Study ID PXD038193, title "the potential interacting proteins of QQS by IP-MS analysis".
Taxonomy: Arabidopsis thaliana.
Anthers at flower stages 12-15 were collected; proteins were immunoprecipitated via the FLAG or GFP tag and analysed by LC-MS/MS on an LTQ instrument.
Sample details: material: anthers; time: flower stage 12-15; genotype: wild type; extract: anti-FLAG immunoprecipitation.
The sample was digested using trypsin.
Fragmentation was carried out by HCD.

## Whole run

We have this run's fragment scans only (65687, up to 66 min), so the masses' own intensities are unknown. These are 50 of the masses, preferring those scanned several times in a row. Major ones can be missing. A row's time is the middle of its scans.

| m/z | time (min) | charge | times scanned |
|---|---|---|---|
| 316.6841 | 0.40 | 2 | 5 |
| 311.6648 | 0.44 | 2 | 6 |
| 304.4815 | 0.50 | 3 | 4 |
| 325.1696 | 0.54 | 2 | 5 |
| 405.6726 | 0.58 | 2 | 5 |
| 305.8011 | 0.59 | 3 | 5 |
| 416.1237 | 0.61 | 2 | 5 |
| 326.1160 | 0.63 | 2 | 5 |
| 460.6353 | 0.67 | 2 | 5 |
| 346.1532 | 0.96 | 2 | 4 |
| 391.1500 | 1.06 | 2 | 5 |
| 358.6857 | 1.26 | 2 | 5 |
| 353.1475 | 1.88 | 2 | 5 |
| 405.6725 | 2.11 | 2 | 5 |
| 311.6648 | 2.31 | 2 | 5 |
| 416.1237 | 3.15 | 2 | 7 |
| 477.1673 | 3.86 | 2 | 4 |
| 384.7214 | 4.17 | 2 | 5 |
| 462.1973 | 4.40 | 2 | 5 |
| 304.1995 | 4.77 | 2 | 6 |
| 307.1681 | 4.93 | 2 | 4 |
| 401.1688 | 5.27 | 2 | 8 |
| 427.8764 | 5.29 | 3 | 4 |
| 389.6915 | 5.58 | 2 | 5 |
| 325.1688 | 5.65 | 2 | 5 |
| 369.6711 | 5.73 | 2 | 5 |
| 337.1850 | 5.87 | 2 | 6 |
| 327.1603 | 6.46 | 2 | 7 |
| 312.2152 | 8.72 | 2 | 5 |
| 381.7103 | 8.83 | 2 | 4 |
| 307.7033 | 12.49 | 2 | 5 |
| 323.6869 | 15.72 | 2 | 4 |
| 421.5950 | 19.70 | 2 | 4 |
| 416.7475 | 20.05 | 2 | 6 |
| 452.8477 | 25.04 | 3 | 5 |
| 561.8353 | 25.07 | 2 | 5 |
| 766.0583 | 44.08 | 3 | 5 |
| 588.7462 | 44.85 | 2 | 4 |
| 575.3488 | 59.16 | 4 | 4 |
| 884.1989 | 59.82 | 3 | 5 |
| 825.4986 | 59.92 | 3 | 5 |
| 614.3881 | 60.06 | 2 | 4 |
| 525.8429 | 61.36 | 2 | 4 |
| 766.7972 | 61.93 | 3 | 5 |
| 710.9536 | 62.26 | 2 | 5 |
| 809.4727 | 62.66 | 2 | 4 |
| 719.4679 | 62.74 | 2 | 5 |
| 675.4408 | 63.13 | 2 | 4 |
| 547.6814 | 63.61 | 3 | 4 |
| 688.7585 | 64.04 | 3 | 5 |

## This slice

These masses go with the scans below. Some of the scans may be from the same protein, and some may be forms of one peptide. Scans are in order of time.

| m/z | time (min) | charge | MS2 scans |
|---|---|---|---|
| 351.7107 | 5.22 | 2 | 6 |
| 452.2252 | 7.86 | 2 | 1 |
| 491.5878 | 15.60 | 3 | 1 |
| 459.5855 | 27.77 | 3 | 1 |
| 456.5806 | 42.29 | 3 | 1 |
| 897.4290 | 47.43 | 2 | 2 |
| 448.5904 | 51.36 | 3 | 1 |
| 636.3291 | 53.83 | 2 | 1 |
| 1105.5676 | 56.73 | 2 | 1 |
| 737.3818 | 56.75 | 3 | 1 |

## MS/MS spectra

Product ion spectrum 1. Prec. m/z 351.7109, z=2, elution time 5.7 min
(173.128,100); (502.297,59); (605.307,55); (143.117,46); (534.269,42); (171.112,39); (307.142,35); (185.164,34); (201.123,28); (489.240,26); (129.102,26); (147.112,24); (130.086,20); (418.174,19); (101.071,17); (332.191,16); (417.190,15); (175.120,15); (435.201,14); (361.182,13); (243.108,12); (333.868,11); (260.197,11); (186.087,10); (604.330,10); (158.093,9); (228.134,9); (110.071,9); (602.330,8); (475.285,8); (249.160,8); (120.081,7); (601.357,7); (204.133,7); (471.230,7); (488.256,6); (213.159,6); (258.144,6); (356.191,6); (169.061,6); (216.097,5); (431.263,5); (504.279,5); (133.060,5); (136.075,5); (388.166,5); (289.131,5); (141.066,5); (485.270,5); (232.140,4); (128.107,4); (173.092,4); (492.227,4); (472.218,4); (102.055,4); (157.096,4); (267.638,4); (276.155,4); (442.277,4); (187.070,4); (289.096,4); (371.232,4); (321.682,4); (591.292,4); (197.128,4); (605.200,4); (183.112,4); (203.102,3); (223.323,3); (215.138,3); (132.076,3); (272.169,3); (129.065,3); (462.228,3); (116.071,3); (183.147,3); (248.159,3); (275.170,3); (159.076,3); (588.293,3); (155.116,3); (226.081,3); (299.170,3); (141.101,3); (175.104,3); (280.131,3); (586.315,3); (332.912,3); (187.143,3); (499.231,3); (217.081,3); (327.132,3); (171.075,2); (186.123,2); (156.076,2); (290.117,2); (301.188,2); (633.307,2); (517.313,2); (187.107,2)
Assignment: TVAVGQK
Estimated probability: 0.99
Not ruled out: nothing close
Protein: 26S proteasome non-ATPase regulatory subunit 6 homolog (RPN7, Q93Y35)
Ions assigned: 147.112 = y1, 275.170 = y2, 332.191 = y3, 431.263 = y4, 502.297 = y5, 301.188 = y6^2+, 201.123 = b2, 371.232 = b4, 129.102 = y1-H2O, 130.086 = y1-NH3, 258.144 = y2-NH3, 485.270 = y5-NH3, 183.112 = b2-H2O, 173.128 = a2, 228.134 = int. AVG, 356.191 = int. AVGQ, 101.071 = immonium Q

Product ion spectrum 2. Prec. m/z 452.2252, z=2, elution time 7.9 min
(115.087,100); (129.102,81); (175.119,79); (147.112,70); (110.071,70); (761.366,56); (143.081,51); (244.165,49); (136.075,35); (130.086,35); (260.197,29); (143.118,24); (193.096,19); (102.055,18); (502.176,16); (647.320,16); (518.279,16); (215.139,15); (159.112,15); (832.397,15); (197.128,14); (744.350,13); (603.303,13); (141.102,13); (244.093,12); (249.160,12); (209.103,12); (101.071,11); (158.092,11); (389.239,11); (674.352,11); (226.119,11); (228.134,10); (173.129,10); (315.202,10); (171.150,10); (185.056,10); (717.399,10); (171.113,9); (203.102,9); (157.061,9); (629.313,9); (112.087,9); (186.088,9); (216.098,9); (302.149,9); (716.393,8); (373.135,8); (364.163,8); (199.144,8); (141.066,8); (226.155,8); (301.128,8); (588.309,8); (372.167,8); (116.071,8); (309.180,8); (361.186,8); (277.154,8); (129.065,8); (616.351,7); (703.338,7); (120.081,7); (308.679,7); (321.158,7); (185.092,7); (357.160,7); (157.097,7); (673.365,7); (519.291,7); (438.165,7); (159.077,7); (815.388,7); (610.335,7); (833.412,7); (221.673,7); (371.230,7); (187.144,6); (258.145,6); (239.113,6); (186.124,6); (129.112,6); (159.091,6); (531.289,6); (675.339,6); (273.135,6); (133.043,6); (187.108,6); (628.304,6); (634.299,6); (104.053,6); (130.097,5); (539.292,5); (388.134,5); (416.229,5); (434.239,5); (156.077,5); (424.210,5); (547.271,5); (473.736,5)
Assignment: AANEEELK
Estimated probability: 0.99
Not ruled out: nothing close
Protein: 26S proteasome non-ATPase regulatory subunit 6 homolog (RPN7, Q93Y35)
Ions assigned: 147.112 = y1, 260.197 = y2, 389.239 = y3, 518.279 = y4, 647.320 = y5, 761.366 = y6, 832.397 = y7, 143.081 = b2, 129.102 = y1-H2O, 130.086 = y1-NH3, 371.230 = y3-H2O, 629.313 = y5-H2O, 239.113 = b3-H2O, 115.087 = a2, 373.135 = int. NEE, 388.134 = int. EEE, 502.176 = int. NEEE, 102.055 = immonium E

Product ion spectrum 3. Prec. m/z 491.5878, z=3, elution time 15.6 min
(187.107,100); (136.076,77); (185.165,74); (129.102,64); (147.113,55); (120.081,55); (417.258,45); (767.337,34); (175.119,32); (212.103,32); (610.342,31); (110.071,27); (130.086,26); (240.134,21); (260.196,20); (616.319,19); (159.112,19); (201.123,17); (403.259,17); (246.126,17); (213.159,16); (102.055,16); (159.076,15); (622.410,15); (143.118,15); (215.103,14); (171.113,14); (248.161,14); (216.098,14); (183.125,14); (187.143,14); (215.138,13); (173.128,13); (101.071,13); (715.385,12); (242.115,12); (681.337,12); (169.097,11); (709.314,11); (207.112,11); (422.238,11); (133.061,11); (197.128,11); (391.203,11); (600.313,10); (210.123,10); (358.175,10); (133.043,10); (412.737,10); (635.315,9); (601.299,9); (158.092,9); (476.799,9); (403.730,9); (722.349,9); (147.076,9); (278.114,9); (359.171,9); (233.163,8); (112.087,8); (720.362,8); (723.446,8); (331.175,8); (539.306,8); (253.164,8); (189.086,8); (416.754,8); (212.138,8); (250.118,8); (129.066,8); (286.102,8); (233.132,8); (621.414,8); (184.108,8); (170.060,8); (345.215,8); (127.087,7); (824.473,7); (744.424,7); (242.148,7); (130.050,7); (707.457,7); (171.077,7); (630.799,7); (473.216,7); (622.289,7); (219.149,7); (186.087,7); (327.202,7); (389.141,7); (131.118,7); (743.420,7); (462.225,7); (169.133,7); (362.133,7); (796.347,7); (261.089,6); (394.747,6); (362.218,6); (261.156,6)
Assignment: LVDSTNQVGHFQK
Estimated probability: 0.75
Not ruled out: nothing close
Protein: ATPase 1, plasma membrane-type (AHA1, P20649) (or a close relative), if the peptide is right
Ions assigned: 147.113 = y1, 422.238 = y3, 616.319 = y5, 715.385 = y6, 630.799 = y11^2+, 213.159 = b2, 129.102 = y1-H2O, 130.086 = y1-NH3, 622.289 = y11-NH3^2+, 185.165 = a2, 101.071 = immonium Q, 110.071 = immonium H, 120.081 = immonium F

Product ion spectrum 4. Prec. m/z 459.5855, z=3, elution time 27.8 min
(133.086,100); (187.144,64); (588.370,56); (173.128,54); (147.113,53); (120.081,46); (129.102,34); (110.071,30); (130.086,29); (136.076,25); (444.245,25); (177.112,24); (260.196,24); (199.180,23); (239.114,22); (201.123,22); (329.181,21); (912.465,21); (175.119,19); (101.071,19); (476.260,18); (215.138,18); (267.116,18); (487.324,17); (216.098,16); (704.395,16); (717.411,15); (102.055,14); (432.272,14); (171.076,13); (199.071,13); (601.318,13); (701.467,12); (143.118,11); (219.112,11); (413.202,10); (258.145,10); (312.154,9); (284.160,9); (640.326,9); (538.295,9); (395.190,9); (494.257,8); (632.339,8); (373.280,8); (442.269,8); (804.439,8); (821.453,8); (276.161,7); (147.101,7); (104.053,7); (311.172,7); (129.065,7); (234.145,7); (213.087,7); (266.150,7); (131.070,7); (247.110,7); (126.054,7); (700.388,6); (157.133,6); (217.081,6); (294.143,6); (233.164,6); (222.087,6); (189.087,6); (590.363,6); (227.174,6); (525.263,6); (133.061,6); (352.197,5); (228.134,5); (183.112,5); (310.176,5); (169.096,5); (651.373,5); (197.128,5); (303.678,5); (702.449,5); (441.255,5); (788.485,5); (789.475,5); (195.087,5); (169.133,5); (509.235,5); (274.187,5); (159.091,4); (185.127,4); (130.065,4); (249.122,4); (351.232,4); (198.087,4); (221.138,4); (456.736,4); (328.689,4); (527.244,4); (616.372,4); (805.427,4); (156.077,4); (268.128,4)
Assignment: LLTHPDVPDIEK
Estimated probability: 0.99
Not ruled out: nothing close
Protein: 26S proteasome non-ATPase regulatory subunit 6 homolog (RPN7, Q93Y35)
Ions assigned: 147.113 = y1, 276.161 = y2, 601.318 = y5, 700.388 = y6, 912.465 = y8, 456.736 = y8^2+, 525.263 = y9^2+, 632.339 = y11^2+, 227.174 = b2, 129.102 = y1-H2O, 130.086 = y1-NH3, 258.145 = y2-H2O, 199.180 = a2, 102.055 = immonium E, 110.071 = immonium H

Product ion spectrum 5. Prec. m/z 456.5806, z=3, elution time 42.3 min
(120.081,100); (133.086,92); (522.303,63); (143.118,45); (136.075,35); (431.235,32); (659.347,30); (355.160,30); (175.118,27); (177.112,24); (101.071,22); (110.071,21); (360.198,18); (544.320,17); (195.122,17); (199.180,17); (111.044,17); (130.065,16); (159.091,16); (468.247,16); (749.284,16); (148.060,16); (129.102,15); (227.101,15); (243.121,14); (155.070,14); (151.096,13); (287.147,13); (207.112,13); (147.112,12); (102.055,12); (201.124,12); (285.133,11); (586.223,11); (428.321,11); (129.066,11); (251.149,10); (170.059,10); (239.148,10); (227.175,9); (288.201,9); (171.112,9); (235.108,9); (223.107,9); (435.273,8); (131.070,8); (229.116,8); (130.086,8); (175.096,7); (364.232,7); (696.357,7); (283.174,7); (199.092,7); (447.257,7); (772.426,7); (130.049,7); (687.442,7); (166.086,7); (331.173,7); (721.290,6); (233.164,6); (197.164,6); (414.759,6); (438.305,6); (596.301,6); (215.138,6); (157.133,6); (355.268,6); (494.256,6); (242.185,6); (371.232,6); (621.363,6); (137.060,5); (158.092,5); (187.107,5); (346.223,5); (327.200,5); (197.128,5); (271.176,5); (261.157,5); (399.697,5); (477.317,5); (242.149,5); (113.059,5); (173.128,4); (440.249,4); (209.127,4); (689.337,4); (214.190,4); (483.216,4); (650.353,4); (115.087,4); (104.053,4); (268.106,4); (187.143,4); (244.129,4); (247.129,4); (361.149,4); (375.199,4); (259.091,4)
Assignment: GAPEQILDLANAR
Estimated probability: 0.99
Not ruled out: nothing close
Protein: ATPase 1, plasma membrane-type (AHA1, P20649)
Ions assigned: 175.118 = y1, 360.198 = y3, 431.235 = y4, 544.320 = y5, 659.347 = y6, 772.426 = y7, 129.066 = b2, 355.160 = b4, 483.216 = b5, 596.301 = b6, 158.092 = y1-NH3, 101.071 = a2, 102.055 = immonium E

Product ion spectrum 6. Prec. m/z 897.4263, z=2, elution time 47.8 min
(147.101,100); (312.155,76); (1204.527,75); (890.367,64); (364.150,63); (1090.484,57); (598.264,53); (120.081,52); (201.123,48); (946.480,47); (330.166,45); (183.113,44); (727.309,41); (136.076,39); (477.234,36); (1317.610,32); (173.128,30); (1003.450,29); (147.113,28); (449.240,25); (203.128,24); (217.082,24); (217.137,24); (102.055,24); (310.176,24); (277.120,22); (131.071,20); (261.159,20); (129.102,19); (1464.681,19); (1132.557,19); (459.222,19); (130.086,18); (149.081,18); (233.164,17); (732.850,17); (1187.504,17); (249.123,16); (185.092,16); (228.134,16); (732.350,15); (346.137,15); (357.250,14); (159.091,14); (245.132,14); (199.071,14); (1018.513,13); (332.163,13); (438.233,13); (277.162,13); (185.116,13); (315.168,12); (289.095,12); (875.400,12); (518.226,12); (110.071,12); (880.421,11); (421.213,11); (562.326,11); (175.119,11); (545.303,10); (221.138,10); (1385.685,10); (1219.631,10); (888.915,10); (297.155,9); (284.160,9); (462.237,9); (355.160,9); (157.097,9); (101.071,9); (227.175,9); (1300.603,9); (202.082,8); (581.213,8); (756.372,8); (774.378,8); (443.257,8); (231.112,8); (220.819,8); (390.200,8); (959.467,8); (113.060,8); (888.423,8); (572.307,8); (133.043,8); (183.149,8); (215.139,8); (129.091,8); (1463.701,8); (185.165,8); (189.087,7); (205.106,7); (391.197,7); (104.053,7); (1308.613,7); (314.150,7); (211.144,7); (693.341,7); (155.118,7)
Assignment: LSEFLNSLYEC[Carbamidomethyl]QYK
Estimated probability: 0.99
Not ruled out: nothing close
Protein: 26S proteasome non-ATPase regulatory subunit 6 homolog (RPN7, Q93Y35)
Ions assigned: 147.113 = y1, 310.176 = y2, 438.233 = y3, 598.264 = y4, 727.309 = y5, 890.367 = y6, 1003.450 = y7, 1090.484 = y8, 1204.527 = y9, 1317.610 = y10, 1464.681 = y11, 732.850 = y11^2+, 201.123 = b2, 330.166 = b3, 477.234 = b4, 129.102 = y1-H2O, 130.086 = y1-NH3, 1187.504 = y9-NH3, 183.113 = b2-H2O, 312.155 = b3-H2O, 459.222 = b4-H2O, 572.307 = b5-H2O, 173.128 = a2, 449.240 = a4, 888.423 = prec-H2O^2+, 888.915 = prec-NH3^2+, 189.087 = int. SE-CO, 199.071 = int. SE-H2O, 202.082 = int. NS, 217.082 = int. SE, 228.134 = int. LN, 233.164 = int. FL-CO, 249.123 = int. EF-CO, 261.159 = int. FL, 277.120 = int. EF, 289.095 = int. C[Carbamidomethyl]Q, 297.155 = int. LNS-H2O, 315.168 = int. LNS, 346.137 = int. SEF-H2O, 364.150 = int. SEF, 390.200 = int. EFL, 462.237 = int. FLNS, 101.071 = immonium Q, 102.055 = immonium E, 120.081 = immonium F, 133.043 = immonium C(cam), 136.076 = immonium Y

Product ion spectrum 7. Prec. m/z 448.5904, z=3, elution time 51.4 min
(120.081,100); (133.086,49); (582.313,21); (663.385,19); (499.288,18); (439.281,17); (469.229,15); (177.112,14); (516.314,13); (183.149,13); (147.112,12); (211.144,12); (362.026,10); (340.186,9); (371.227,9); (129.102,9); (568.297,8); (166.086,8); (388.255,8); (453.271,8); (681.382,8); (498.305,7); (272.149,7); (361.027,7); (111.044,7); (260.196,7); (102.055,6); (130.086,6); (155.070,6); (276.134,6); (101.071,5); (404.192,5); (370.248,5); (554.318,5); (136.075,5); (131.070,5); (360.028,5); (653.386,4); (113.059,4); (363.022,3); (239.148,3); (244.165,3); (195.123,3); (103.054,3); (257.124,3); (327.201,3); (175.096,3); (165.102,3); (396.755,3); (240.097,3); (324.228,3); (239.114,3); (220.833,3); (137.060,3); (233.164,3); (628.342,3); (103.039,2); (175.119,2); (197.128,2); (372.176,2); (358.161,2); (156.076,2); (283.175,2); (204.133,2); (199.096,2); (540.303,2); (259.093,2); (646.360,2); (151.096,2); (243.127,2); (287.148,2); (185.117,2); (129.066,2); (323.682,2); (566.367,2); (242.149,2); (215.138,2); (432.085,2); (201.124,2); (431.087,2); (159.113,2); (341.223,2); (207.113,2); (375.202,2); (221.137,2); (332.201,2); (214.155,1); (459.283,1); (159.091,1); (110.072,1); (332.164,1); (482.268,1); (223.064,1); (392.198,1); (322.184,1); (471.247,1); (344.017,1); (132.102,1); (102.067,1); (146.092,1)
Assignment: IPIEEVFQQLK
Estimated probability: 0.99
Not ruled out: nothing close
Protein: ATPase 1, plasma membrane-type (AHA1, P20649) (or a close relative)
Ions assigned: 147.112 = y1, 260.196 = y2, 388.255 = y3, 516.314 = y4, 663.385 = y5, 211.144 = b2, 324.228 = b3, 453.271 = b4, 582.313 = b5, 681.382 = b6, 129.102 = y1-H2O, 130.086 = y1-NH3, 370.248 = y3-H2O, 371.227 = y3-NH3, 498.305 = y4-H2O, 499.288 = y4-NH3, 646.360 = y5-NH3, 323.682 = y5-NH3^2+, 183.149 = a2, 554.318 = a5, 653.386 = a6, 214.155 = int. QL-CO, 242.149 = int. QL, 257.124 = int. QQ, 259.093 = int. EE, 276.134 = int. FQ, 340.186 = int. PIE, 358.161 = int. EEV, 372.176 = int. IEE, 375.202 = int. VFQ, 404.192 = int. FQQ, 469.229 = int. PIEE, 471.247 = int. IEEV, 568.297 = int. PIEEV, 101.071 = immonium Q, 102.055 = immonium E, 120.081 = immonium F

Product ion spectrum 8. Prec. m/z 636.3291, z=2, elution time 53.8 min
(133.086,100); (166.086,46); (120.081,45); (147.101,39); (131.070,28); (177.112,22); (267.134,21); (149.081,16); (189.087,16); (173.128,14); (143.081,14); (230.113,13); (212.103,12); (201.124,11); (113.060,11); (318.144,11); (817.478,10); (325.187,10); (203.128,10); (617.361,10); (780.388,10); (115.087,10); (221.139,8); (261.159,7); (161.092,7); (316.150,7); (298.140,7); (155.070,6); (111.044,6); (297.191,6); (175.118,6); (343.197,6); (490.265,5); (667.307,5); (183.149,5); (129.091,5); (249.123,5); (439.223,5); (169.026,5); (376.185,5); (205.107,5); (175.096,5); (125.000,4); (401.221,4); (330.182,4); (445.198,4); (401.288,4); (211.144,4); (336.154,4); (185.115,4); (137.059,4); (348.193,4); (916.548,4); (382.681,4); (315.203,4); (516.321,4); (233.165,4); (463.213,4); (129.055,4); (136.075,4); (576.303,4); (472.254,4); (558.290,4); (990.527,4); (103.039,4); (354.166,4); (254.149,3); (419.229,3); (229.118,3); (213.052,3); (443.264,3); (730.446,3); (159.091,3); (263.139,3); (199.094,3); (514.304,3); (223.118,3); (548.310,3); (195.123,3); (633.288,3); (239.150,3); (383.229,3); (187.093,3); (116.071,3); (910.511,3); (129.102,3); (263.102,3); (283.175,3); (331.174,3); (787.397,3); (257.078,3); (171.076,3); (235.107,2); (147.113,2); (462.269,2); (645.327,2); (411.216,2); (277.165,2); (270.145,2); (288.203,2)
Assignment: AASLFLDSISTF
Estimated probability: 0.99
Not ruled out: nothing close
Protein: 26S proteasome non-ATPase regulatory subunit 6 homolog (RPN7, Q93Y35)
Ions assigned: 166.086 = y1, 267.134 = y2, 354.166 = y3, 143.081 = b2, 230.113 = b3, 343.197 = b4, 490.265 = b5, 249.123 = y2-H2O, 336.154 = y3-H2O, 212.103 = b3-H2O, 325.187 = b4-H2O, 472.254 = b5-H2O, 787.397 = b8-H2O, 115.087 = a2, 315.203 = a4, 462.269 = a5, 298.140 = int. LDS-H2O, 316.150 = int. LDS, 330.182 = int. SLF-H2O, 348.193 = int. SLF, 376.185 = int. FLD, 419.229 = int. ASLF, 120.081 = immonium F

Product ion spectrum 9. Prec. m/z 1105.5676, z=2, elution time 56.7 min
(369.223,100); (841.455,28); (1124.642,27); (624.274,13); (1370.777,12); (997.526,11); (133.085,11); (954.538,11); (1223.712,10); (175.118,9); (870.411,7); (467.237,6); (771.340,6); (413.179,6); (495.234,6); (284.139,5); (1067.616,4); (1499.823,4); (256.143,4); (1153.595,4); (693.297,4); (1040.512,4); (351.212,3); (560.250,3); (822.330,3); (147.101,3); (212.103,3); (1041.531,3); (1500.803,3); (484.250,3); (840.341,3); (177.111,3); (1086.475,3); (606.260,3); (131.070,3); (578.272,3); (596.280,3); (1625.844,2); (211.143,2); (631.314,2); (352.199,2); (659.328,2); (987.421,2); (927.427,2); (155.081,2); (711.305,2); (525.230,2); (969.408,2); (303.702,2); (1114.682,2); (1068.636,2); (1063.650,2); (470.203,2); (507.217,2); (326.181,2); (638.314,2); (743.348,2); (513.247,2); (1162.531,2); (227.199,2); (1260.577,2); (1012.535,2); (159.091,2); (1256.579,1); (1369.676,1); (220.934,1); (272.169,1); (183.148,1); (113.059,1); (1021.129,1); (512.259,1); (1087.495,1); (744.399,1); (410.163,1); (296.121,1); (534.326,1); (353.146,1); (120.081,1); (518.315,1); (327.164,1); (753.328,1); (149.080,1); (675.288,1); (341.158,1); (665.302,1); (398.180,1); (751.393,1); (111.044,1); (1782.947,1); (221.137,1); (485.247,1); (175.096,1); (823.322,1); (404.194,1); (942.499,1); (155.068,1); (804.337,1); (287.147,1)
Assignment: ESPGGPWEFVGLLPLFDPPR
Estimated probability: 0.99
Not ruled out: nothing close
Protein: ATPase 1, plasma membrane-type (AHA1, P20649)
Ions assigned: 175.118 = y1, 272.169 = y2, 369.223 = y3, 484.250 = y4, 631.314 = y5, 744.399 = y6, 841.455 = y7, 954.538 = y8, 1067.616 = y9, 1124.642 = y10, 1223.712 = y11, 1370.777 = y12, 1499.823 = y13, 1782.947 = y15, 997.526 = y18^2+, 525.230 = b6, 711.305 = b7, 840.341 = b8, 987.421 = b9, 1086.475 = b10, 1256.579 = b12, 1369.676 = b13, 351.212 = y3-H2O, 352.199 = y3-NH3, 296.121 = b3-H2O, 353.146 = b4-H2O, 410.163 = b5-H2O, 507.217 = b6-H2O, 693.297 = b7-H2O, 822.330 = b8-H2O, 969.408 = b9-H2O, 155.081 = int. PG, 183.148 = int. LP-CO, 211.143 = int. LP, 212.103 = int. PGG, 256.143 = int. PW-CO, 284.139 = int. PW, 341.158 = int. GPW, 398.180 = int. GGPW, 413.179 = int. PWE, 470.203 = int. GPWE, 495.234 = int. PGGPW, 560.250 = int. PWEF, 624.274 = int. PGGPWE, 120.081 = immonium F, 159.091 = immonium W

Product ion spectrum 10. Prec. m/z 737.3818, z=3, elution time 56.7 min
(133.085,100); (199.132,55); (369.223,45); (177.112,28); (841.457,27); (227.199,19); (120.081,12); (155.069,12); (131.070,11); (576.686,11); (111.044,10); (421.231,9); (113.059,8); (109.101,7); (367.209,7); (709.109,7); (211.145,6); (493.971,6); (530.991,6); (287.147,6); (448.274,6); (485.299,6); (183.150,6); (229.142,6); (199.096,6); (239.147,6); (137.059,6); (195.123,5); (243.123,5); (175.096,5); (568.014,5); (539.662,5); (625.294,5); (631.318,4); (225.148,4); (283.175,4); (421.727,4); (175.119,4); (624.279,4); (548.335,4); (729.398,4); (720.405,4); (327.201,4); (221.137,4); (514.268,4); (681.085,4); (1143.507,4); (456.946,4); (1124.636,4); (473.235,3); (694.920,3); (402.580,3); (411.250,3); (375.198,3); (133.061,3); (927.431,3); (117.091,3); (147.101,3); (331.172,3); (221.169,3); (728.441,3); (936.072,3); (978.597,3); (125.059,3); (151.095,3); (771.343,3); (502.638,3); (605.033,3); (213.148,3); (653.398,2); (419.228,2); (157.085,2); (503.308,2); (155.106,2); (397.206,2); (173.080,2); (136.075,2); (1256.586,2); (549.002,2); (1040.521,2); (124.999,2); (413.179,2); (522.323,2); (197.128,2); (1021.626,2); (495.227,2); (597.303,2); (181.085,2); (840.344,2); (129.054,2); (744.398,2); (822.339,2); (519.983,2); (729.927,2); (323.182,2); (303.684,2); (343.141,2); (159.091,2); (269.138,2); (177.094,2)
The same neutral mass as scan 9, at another charge and at about the same time. Shared peaks include that scan's b8, b12, y1, y3, y5, y6, y7 and y10.
Assignment: ESPGGPWEFVGLLPLFDPPR
Estimated probability: 0.90
Not ruled out: nothing close
Protein: ATPase 1, plasma membrane-type (AHA1, P20649)
Ions assigned: 175.119 = y1, 369.223 = y3, 631.318 = y5, 744.398 = y6, 841.457 = y7, 421.231 = y7^2+, 1124.636 = y10, 840.344 = b8, 1143.507 = b11, 1256.586 = b12, 822.339 = b8-H2O, 120.081 = immonium F, 159.091 = immonium W

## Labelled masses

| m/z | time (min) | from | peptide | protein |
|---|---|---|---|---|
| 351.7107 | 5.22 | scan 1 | TVAVGQK | RPN7 |
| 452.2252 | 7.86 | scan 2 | AANEEELK | RPN7 |
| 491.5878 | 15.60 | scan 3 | LVDSTNQVGHFQK (uncertain) | AHA1 (or a close relative), if the peptide is right |
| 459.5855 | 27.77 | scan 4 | LLTHPDVPDIEK | RPN7 |
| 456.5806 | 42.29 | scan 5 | GAPEQILDLANAR | AHA1 |
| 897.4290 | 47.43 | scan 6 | LSEFLNSLYEC[Carbamidomethyl]QYK | RPN7 |
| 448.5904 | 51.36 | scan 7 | IPIEEVFQQLK | AHA1 (or a close relative) |
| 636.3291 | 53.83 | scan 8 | AASLFLDSISTF | RPN7 |
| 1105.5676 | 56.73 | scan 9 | ESPGGPWEFVGLLPLFDPPR | AHA1 |
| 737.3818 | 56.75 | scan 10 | ESPGGPWEFVGLLPLFDPPR | AHA1 |

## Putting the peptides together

- Scans 1, 2, 4, 6 and 8: 5 peptides of 26S proteasome non-ATPase regulatory subunit 6 homolog (RPN7, Q93Y35). These scans cover residues 21-32, 73-80, 129-135, 195-206 and 254-267 of its 387 residues.
- Scans 5, 7, 9 and 10: 3 peptides of ATPase 1, plasma membrane-type (AHA1, P20649). These scans cover residues 17-27, 424-436 and 471-490 of its 949 residues. 1 of the peptides could also come from a close relative. Scan 3 may belong here too.